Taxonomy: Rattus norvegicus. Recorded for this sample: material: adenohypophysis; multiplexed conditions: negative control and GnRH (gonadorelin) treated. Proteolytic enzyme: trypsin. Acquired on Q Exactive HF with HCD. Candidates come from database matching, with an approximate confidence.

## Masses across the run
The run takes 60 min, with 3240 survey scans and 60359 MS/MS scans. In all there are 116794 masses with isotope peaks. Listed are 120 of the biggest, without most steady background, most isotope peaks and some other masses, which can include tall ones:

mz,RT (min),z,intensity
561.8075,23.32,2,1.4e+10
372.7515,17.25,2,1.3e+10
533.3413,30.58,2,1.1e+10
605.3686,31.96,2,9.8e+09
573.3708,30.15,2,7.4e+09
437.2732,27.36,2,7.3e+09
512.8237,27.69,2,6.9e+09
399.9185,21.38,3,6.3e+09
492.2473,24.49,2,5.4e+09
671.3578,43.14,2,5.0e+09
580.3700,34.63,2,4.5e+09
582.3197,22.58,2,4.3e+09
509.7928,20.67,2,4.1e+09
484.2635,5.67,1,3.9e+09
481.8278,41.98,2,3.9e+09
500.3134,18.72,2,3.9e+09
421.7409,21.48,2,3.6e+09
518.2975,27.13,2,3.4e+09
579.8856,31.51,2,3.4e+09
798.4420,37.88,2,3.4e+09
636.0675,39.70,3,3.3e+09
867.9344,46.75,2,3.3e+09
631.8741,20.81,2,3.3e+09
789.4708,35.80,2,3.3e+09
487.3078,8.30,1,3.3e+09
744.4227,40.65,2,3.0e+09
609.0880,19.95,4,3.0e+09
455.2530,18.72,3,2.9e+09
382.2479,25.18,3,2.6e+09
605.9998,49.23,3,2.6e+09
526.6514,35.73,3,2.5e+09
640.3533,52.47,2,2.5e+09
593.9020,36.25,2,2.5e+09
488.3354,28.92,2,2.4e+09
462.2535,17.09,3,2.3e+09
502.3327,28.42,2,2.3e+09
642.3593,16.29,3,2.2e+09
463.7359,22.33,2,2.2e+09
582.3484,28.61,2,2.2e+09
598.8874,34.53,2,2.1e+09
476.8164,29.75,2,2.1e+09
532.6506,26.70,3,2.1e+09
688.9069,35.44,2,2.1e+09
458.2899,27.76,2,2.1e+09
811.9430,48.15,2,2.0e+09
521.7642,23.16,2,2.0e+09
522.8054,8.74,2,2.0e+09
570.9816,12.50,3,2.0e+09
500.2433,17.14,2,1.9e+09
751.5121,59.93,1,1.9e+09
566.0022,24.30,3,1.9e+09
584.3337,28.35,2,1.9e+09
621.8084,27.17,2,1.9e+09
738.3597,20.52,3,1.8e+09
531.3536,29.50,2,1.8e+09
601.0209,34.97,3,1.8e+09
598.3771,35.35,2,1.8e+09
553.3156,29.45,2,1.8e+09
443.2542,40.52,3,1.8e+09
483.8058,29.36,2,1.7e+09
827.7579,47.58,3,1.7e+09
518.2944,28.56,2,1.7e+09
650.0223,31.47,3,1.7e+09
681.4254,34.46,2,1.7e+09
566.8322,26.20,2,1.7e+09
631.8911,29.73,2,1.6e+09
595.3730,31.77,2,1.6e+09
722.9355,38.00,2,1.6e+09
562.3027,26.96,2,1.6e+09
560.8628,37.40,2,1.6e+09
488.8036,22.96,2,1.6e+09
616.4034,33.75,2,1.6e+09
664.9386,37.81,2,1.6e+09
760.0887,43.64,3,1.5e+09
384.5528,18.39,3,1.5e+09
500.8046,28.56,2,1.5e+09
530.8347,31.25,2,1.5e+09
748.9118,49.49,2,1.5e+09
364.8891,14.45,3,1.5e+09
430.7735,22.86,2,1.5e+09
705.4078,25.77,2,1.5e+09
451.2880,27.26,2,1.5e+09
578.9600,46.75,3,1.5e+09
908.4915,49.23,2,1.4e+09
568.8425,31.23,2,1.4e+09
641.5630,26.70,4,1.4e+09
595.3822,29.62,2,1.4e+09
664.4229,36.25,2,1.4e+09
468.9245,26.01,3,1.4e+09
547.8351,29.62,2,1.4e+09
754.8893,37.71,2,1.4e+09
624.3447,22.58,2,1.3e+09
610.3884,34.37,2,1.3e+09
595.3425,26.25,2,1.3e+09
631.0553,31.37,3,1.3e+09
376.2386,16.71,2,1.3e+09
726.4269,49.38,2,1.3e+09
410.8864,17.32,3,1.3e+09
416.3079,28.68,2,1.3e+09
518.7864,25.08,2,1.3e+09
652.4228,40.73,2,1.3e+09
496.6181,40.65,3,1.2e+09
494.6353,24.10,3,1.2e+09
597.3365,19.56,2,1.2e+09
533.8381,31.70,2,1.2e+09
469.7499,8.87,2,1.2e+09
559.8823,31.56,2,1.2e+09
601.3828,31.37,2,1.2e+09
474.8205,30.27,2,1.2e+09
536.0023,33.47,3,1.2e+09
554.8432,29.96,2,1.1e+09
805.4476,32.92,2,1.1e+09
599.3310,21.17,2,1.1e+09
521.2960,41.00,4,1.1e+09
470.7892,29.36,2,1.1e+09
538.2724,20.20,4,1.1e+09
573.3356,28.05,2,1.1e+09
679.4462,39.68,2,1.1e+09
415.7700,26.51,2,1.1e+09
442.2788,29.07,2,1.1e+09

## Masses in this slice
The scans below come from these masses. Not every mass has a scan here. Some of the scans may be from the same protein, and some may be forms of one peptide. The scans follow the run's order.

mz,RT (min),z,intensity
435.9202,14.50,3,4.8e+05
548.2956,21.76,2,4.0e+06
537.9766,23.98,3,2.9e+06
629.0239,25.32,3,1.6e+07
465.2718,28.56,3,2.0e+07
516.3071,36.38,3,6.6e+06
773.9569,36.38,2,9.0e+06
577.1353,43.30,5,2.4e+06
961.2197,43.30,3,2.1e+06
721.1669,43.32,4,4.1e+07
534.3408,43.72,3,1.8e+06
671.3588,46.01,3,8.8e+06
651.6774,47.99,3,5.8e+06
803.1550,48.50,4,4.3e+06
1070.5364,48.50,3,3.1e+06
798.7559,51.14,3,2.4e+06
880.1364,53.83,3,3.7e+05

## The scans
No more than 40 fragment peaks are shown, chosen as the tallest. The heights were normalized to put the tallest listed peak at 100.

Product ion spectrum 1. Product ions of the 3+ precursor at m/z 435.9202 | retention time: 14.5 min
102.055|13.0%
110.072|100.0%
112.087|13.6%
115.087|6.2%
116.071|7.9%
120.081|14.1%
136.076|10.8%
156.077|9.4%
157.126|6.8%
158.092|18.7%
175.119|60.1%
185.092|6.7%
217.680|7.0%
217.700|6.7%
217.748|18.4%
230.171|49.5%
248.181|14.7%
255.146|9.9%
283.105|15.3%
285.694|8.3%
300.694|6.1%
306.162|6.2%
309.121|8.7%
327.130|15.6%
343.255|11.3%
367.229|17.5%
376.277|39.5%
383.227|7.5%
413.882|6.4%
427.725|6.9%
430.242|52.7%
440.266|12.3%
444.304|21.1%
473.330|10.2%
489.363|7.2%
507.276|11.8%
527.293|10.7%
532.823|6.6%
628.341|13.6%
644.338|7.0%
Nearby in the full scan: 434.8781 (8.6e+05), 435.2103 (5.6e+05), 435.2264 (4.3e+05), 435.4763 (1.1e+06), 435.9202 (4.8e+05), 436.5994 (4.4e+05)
Ion assignments: 175.12 (y1), 440.27 (y4), 527.29 (y5), 628.34 (y6), 343.26 (b1), 444.30 (b2), 158.09 (y1-17), 255.15 (y2-17), 306.16 (y6-17(2+)), 430.24 (precursor-17(3+)), 185.09 (int. SP), 110.07 (immonium H), 112.09 (immonium R-17), 230.17 (cleaved tag)
Putative IDs:
1) [TMT6plex]-ITPHTSPAPR	99%

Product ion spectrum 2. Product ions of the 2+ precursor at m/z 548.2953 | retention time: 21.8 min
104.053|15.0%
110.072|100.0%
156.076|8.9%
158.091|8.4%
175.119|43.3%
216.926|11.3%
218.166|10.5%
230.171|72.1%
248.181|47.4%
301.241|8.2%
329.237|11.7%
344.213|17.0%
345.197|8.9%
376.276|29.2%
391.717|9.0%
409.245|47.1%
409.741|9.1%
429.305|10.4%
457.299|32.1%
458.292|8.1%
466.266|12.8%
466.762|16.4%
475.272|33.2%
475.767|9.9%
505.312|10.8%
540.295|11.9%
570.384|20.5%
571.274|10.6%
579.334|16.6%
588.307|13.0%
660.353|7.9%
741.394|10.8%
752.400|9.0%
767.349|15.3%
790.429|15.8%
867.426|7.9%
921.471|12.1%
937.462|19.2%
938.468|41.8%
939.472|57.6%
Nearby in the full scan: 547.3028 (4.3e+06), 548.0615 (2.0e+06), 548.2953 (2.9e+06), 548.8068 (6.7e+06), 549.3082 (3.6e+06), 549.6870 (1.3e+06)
Ion assignments: 175.12 (y1), 767.35 (y6), 329.24 (b1), 579.33 (b3), 790.43 (b5), 921.47 (b6), 158.09 (y1-17), 301.24 (a1), 104.05 (immonium M), 230.17 (cleaved tag)
Putative IDs:
1) [TMT6plex]-VYSPNMR	90%

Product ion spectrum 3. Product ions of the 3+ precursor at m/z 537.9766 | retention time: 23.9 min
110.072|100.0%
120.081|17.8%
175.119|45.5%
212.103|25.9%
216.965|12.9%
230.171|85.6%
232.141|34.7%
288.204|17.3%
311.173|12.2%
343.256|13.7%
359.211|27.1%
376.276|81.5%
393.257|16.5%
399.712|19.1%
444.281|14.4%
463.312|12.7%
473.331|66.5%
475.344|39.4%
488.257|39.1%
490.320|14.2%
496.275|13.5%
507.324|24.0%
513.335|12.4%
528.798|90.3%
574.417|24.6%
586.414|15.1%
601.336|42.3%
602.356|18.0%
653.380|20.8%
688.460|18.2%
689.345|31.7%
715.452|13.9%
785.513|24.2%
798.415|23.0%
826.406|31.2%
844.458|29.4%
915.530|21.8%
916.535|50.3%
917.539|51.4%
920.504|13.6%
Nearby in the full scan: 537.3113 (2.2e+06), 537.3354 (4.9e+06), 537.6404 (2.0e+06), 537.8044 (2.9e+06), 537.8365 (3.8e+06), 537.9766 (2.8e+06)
Ion assignments: 376.28 (y1), 475.34 (y2), 574.42 (y3), 688.46 (y4), 785.51 (y5), 393.26 (y5(2+)), 343.26 (b1), 689.35 (b4), 826.41 (b5), 798.42 (a5), 311.17 (int. PNV), 110.07 (immonium H), 230.17 (cleaved tag)
Putative IDs:
1) [TMT6plex]-LC[Carbamidomethyl]EGHPNVVK[TMT6plex] at M+1	99%

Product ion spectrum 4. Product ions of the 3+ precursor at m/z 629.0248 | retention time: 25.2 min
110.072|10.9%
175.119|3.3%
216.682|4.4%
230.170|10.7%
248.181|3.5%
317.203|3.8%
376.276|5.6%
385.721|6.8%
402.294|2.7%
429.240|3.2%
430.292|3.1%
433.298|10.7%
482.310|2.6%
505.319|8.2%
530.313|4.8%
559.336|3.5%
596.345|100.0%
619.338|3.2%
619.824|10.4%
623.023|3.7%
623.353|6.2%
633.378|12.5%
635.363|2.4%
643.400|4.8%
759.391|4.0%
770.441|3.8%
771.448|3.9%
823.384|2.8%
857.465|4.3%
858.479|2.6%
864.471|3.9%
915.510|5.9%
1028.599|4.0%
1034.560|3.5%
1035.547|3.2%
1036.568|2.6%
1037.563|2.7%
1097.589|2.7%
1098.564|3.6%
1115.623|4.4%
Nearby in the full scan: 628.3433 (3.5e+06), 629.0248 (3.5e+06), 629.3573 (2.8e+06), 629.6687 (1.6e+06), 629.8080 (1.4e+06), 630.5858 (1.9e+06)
Ion assignments: 376.28 (y1), 505.32 (y2), 633.38 (y3), 770.44 (y4), 385.72 (y4(2+)), 857.47 (y5), 429.24 (y5(2+)), 530.31 (b3), 643.40 (b4), 771.45 (b5), 858.48 (b6), 915.51 (b7), 1028.60 (b8), 1115.62 (b9), 1097.59 (y8-17), 623.02 (precursor-18(3+)), 623.35 (precursor-17(3+)), 110.07 (immonium H), 230.17 (cleaved tag)
Putative IDs:
1) [TMT6plex]-NSVLQSGLSHQEK[TMT6plex]	98%

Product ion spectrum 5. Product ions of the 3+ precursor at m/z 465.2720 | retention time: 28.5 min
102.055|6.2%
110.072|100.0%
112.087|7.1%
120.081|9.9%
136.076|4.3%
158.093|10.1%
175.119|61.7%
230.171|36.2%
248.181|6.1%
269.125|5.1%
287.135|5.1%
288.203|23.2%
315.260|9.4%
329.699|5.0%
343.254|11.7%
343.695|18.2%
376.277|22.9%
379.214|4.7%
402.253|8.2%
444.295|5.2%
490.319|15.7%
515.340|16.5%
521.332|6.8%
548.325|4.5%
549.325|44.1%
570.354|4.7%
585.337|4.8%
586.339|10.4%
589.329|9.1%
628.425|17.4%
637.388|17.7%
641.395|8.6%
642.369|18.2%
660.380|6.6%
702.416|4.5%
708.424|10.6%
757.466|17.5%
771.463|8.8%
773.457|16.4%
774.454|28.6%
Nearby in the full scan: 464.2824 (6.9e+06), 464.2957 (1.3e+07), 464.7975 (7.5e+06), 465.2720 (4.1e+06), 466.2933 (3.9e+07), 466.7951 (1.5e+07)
Ion assignments: 376.28 (y1), 490.32 (y2), 637.39 (y3), 708.42 (y4), 402.25 (b2), 549.33 (b3), 343.70 (b4(2+)), 379.21 (b5(2+)), 521.33 (a3), 110.07 (immonium H), 120.08 (immonium F), 230.17 (cleaved tag)
Putative IDs:
1) [TMT6plex]-ATFHAFNK[TMT6plex]	99%

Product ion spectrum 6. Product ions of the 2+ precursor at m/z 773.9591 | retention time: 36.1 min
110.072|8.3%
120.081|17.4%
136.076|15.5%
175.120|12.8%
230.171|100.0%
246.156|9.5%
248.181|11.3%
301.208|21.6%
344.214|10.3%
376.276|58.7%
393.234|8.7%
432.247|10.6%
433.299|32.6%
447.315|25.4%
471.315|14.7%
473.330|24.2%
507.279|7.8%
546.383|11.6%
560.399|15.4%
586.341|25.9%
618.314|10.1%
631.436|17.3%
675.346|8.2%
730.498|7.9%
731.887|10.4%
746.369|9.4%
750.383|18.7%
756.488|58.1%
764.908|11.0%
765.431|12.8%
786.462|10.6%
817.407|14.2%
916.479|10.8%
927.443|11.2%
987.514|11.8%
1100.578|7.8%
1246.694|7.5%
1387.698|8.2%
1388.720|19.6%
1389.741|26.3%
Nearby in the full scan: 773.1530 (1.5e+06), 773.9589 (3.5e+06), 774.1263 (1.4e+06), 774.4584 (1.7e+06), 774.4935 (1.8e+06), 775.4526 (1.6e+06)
Ion assignments: 376.28 (y1), 447.32 (y2), 560.40 (y3), 631.44 (y4), 730.50 (y5), 1246.69 (y10), 301.21 (b1), 432.25 (b2), 618.31 (b4), 746.37 (b5), 817.41 (b6), 916.48 (b7), 987.51 (b8), 765.43 (precursor-17(2+)), 230.17 (cleaved tag)
Putative IDs:
1) [TMT6plex]-AMGEQAVALAK[TMT6plex]	99%

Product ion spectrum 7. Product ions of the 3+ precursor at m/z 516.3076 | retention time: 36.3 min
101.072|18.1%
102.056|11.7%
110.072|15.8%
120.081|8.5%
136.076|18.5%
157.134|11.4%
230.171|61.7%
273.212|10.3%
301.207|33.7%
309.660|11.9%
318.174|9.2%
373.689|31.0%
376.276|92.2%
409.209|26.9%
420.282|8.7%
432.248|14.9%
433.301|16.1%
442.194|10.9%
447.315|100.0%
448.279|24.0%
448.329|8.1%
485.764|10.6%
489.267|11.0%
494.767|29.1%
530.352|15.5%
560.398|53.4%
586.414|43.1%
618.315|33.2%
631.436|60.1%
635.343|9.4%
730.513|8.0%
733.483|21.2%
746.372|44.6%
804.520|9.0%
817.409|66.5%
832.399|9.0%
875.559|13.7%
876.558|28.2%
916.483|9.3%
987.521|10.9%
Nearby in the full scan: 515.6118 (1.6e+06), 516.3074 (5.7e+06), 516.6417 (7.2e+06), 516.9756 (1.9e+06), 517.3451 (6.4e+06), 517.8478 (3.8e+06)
The same neutral mass as scan 6, at another charge and at about the same time. Shared peaks include scan 6's b6, b7, b8, y1, y2, y3, y4 and y5.
Ion assignments: 376.28 (y1), 447.32 (y2), 560.40 (y3), 631.44 (y4), 730.51 (y5), 301.21 (b1), 432.25 (b2), 489.27 (b3), 618.32 (b4), 746.37 (b5), 817.41 (b6), 916.48 (b7), 987.52 (b8), 273.21 (a1), 101.07 (immonium Q), 102.06 (immonium E), 230.17 (cleaved tag)
Putative IDs:
1) [TMT6plex]-AMGEQAVALAK[TMT6plex]	99%

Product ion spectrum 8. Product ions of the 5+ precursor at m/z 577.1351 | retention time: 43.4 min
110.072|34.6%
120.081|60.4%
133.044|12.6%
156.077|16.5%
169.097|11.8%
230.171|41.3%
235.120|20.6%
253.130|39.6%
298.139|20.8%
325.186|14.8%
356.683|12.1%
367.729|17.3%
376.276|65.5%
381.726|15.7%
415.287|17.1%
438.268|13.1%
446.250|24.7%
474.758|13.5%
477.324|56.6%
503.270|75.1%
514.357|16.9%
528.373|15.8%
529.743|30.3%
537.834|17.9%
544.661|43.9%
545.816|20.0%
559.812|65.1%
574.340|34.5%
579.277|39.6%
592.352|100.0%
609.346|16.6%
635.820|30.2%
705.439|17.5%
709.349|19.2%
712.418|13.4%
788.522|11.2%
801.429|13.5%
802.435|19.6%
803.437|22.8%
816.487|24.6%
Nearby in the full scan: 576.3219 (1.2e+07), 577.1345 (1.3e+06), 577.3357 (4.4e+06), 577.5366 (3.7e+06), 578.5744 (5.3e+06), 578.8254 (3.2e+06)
Ion assignments: 376.28 (y1), 477.32 (y2), 705.44 (y4), 438.27 (b2), 325.19 (b5(2+)), 381.73 (b6(2+)), 446.25 (b7(2+)), 474.76 (b8(2+)), 503.27 (b9(2+)), 559.81 (b10(2+)), 609.35 (b11(2+)), 816.49 (b13(2+)), 544.66 (b13(3+)), 574.34 (y3-18), 169.10 (int. PA), 298.14 (int. PAE), 415.29 (int. GK[TMT6plex]), 514.36 (int. VGK[TMT6plex]), 110.07 (immonium H), 120.08 (immonium F), 230.17 (cleaved tag)
Putative IDs:
1) [TMT6plex]-AHGPGLEGGLVGK[TMT6plex]PAEFTIDTK[TMT6plex]	99%

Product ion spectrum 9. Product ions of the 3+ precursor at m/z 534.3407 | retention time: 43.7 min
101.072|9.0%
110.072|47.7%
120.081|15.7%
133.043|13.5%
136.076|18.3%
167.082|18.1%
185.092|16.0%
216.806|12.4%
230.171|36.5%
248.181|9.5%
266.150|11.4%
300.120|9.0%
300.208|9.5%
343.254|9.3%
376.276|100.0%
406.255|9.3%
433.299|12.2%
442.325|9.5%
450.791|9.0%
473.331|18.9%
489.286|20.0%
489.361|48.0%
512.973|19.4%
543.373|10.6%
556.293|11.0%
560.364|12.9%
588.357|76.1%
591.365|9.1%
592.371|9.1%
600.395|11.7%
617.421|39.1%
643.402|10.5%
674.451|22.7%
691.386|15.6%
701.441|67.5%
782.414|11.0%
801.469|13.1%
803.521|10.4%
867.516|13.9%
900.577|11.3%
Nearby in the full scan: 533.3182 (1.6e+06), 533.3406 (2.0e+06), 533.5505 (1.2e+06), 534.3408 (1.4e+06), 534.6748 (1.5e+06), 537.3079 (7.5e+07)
Ion assignments: 376.28 (y1), 489.36 (y2), 617.42 (y3), 803.52 (y5), 900.58 (y6), 450.79 (y6(2+)), 489.29 (b3), 588.36 (b4), 701.44 (b5), 600.40 (y3-17), 867.52 (b7-18), 560.36 (a4), 167.08 (int. PS-18), 185.09 (int. PS), 101.07 (immonium Q), 230.17 (cleaved tag)
Putative IDs:
1) [TMT6plex]-GTTVLPSVQIK[TMT6plex]	99%

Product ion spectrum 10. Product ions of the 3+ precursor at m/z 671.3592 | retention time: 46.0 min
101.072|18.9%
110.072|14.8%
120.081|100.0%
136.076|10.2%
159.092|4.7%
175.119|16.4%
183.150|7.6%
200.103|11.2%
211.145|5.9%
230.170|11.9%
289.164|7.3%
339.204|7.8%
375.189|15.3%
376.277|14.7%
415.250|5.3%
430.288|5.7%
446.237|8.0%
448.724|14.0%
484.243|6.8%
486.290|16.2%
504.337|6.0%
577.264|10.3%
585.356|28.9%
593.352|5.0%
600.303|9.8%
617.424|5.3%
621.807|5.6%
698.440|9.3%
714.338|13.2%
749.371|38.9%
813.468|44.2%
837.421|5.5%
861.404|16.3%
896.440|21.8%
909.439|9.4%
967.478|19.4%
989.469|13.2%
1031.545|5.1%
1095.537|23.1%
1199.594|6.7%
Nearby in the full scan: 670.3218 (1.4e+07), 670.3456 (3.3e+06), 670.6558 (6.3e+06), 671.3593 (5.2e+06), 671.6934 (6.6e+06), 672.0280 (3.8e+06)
Ion assignments: 175.12 (y1), 446.24 (y4), 714.34 (y6), 861.40 (y7), 989.47 (y8), 1199.59 (y10), 600.30 (y10(2+)), 415.25 (b2), 486.29 (b3), 585.36 (b4), 698.44 (b5), 813.47 (b6), 183.15 (int. PL-28), 211.15 (int. PL), 339.20 (int. PLQ), 101.07 (immonium Q), 110.07 (immonium H), 120.08 (immonium F), 230.17 (cleaved tag)
Putative IDs:
1) [TMT6plex]-NAAVIDPLQFHMGVDR	99%

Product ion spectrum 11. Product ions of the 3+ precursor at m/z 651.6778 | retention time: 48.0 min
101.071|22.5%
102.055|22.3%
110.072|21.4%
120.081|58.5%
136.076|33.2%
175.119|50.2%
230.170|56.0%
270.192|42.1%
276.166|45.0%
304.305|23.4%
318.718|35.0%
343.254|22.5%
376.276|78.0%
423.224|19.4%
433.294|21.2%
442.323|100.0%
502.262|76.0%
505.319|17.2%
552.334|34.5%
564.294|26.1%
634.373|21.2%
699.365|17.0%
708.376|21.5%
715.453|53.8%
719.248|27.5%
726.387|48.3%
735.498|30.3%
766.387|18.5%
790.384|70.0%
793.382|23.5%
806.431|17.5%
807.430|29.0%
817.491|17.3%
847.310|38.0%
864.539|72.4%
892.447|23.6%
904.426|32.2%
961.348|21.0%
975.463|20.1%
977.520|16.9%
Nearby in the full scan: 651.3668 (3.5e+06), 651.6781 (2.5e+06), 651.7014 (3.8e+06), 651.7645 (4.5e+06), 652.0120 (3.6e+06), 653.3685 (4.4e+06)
Ion assignments: 175.12 (y1), 276.17 (y2), 502.26 (y4), 708.38 (b4), 102.06 (immonium E), 120.08 (immonium F), 230.17 (cleaved tag)
Putative IDs:
1) [TMT6plex]-VVEEAPSIFLDPETR and a sodium ion in place of a proton (+21.982 Da), position not fixed by the fragments	40%

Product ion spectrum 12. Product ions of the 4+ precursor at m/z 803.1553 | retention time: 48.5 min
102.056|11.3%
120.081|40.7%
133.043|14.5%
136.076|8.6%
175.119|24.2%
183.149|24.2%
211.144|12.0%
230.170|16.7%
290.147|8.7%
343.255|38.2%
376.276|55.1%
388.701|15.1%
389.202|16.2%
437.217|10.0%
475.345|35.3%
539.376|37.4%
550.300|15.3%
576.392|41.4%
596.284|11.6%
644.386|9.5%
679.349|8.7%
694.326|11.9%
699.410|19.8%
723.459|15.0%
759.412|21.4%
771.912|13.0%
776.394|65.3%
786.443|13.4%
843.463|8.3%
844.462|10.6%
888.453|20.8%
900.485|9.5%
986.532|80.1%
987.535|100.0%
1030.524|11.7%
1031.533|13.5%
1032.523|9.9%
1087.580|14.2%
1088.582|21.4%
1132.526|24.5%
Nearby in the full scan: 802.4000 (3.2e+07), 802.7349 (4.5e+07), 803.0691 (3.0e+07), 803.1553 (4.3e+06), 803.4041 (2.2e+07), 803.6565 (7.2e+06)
Ion assignments: 376.28 (y1), 475.35 (y2), 576.39 (y3), 723.46 (y4), 644.39 (b4), 759.41 (b5), 888.45 (b6), 1132.53 (b8), 679.35 (y10-18(2+)), 102.06 (immonium E), 120.08 (immonium F), 230.17 (cleaved tag)
Putative IDs:
1) [TMT6plex]-VLSDDEEDVDFDIIHNANDTFTVK[TMT6plex]	90%

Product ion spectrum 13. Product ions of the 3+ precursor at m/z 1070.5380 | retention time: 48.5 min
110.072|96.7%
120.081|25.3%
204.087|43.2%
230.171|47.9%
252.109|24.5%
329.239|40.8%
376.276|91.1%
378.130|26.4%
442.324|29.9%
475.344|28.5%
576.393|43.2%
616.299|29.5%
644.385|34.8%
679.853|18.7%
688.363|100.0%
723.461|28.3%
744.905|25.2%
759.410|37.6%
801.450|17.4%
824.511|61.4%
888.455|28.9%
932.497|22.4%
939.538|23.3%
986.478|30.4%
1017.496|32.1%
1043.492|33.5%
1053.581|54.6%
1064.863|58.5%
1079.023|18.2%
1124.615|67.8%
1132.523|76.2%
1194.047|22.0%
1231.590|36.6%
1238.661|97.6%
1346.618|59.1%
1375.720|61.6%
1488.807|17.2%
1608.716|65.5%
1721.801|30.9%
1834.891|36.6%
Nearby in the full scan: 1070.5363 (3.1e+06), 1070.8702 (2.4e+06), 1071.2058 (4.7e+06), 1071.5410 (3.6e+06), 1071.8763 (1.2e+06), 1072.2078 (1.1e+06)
Same neutral mass as scan 12, in a different charge state and at about the same time. Recurring here: that scan's b4, b5, b6, b8, y1, y2, y3 and y4.
Ion assignments: 376.28 (y1), 475.34 (y2), 576.39 (y3), 723.46 (y4), 824.51 (y5), 939.54 (y6), 1053.58 (y7), 1124.62 (y8), 1238.66 (y9), 1375.72 (y10), 688.36 (y10(2+)), 1488.81 (y11), 744.91 (y11(2+)), 801.45 (y12(2+)), 932.50 (y14(2+)), 329.24 (b1), 442.32 (b2), 644.39 (b4), 759.41 (b5), 888.46 (b6), 1017.50 (b7), 1132.52 (b8), 1231.59 (b9), 1346.62 (b10), 1608.72 (b12), 1721.80 (b13), 1834.89 (b14), 986.48 (b15(2+)), 1043.49 (b16(2+)), 1079.02 (b17(2+)), 679.85 (y10-17(2+)), 1064.86 (precursor-17(3+)), 252.11 (int. HN), 378.13 (int. DFD), 110.07 (immonium H), 120.08 (immonium F), 230.17 (cleaved tag)
Putative IDs:
1) [TMT6plex]-VLSDDEEDVDFDIIHNANDTFTVK[TMT6plex]	99%

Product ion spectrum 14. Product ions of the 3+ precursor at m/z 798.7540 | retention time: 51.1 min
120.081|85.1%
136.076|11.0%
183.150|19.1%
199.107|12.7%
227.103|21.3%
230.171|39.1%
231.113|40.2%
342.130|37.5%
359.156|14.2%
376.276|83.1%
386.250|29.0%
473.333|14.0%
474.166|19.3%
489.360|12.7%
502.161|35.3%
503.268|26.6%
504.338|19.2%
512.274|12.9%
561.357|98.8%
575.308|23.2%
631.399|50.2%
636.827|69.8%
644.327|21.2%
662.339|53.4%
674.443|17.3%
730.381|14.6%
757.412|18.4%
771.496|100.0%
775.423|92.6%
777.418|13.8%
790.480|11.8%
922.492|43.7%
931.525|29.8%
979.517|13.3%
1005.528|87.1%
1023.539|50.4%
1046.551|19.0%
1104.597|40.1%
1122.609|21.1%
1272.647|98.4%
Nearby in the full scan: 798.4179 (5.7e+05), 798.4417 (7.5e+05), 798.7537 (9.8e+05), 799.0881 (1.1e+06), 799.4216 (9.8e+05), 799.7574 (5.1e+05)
Ion assignments: 376.28 (y1), 504.34 (y2), 561.36 (y3), 674.44 (y4), 771.50 (y5), 386.25 (y5(2+)), 931.53 (y6), 1046.55 (y7), 1272.65 (y9), 636.83 (y9(2+)), 575.31 (b3), 662.34 (b4), 775.42 (b5), 922.49 (b6), 1023.54 (b7), 1122.61 (b8), 644.33 (b4-18), 757.41 (b5-18), 1005.53 (b7-18), 1104.60 (b8-18), 199.11 (int. PE-28), 227.10 (int. PE), 342.13 (int. PED), 502.16 (int. PEDC[Carbamidomethyl]), 120.08 (immonium F), 230.17 (cleaved tag)
Putative IDs:
1) [TMT6plex]-DVMSLFTVPEDC[Carbamidomethyl]PIGQK[TMT6plex]	99%

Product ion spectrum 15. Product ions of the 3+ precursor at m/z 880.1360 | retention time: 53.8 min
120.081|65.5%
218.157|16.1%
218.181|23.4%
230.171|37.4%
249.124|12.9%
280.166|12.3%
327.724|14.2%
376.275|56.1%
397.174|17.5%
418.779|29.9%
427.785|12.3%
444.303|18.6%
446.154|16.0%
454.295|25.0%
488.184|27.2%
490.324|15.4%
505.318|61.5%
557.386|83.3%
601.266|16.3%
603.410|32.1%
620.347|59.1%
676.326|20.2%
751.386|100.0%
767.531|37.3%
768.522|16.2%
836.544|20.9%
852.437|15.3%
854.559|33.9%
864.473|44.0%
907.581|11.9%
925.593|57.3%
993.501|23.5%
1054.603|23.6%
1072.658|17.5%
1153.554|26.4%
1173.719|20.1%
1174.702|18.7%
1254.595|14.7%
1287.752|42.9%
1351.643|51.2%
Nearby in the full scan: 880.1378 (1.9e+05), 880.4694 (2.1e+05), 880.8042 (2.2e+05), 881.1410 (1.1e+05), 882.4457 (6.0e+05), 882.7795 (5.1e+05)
Ion assignments: 376.28 (y1), 505.32 (y2), 620.35 (y3), 751.39 (y4), 864.47 (y5), 993.50 (y6), 1153.55 (y7), 1254.60 (y8), 1351.64 (y9), 676.33 (y9(2+)), 444.30 (b2), 557.39 (b3), 767.53 (b5), 854.56 (b6), 925.59 (b7), 1072.66 (b8), 1173.72 (b9), 1287.75 (b10), 836.54 (b6-18), 907.58 (b7-18), 249.12 (int. FT), 488.18 (int. PTC[Carbamidomethyl]E), 601.27 (int. PTC[Carbamidomethyl]EI), 120.08 (immonium F), 230.17 (cleaved tag)
Putative IDs:
1) [TMT6plex]-ITLPLSAFTNPTC[Carbamidomethyl]EIMDEK[TMT6plex]	99%

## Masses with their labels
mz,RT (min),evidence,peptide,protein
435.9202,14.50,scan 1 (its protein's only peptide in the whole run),[TMT6plex]-ITPHTSPAPR,Pan3 (rests on one peptide)
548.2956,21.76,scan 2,[TMT6plex]-VYSPNMR,Ampd3
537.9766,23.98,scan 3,[TMT6plex]-LC[Carbamidomethyl]EGHPNVVK[TMT6plex] at M+1,Rps6ka5
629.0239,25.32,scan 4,[TMT6plex]-NSVLQSGLSHQEK[TMT6plex],Ampd3
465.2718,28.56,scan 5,[TMT6plex]-ATFHAFNK[TMT6plex],Rps6ka5
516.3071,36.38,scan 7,[TMT6plex]-AMGEQAVALAK[TMT6plex],a variant or close relative of Pcca
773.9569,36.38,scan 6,[TMT6plex]-AMGEQAVALAK[TMT6plex],a variant or close relative of Pcca
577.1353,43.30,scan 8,[TMT6plex]-AHGPGLEGGLVGK[TMT6plex]PAEFTIDTK[TMT6plex],Flnb
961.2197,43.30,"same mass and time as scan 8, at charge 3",[TMT6plex]-AHGPGLEGGLVGK[TMT6plex]PAEFTIDTK[TMT6plex],Flnb
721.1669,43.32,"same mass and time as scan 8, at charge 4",[TMT6plex]-AHGPGLEGGLVGK[TMT6plex]PAEFTIDTK[TMT6plex],Flnb
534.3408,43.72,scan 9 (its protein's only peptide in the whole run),[TMT6plex]-GTTVLPSVQIK[TMT6plex],Polr3e (rests on one peptide)
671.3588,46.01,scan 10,[TMT6plex]-NAAVIDPLQFHMGVDR,Rps6ka5
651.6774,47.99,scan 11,[TMT6plex]-VVEEAPSIFLDPETR with a sodium ion in place of a proton (+21.982 Da); the site is not settled (only a guess),"Pcca, if the peptide is right"
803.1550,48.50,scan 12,[TMT6plex]-VLSDDEEDVDFDIIHNANDTFTVK[TMT6plex],Flnb
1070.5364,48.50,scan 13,[TMT6plex]-VLSDDEEDVDFDIIHNANDTFTVK[TMT6plex],Flnb
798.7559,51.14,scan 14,[TMT6plex]-DVMSLFTVPEDC[Carbamidomethyl]PIGQK[TMT6plex],a variant or close relative of Ampd3
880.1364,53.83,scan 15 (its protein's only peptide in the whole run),[TMT6plex]-ITLPLSAFTNPTC[Carbamidomethyl]EIMDEK[TMT6plex],Pik3ip1 (rests on one peptide)

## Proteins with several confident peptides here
- Scans 2, 4 and 14: 3 peptides of AMP deaminase 3 (Ampd3, O09178) or of its close relatives.
- Scans 3, 5 and 10: 3 peptides of Ribosomal protein S6 kinase (Rps6ka5, A0A8I6A7D1). These scans cover residues 367-382, 454-463 and 697-704 of its 779 residues.
- Scans 8, 12 and 13: 2 peptides of Filamin B (Flnb, A0A0G2JXT8). These scans cover residues 787-810 and 1045-1066 of its 2602 residues.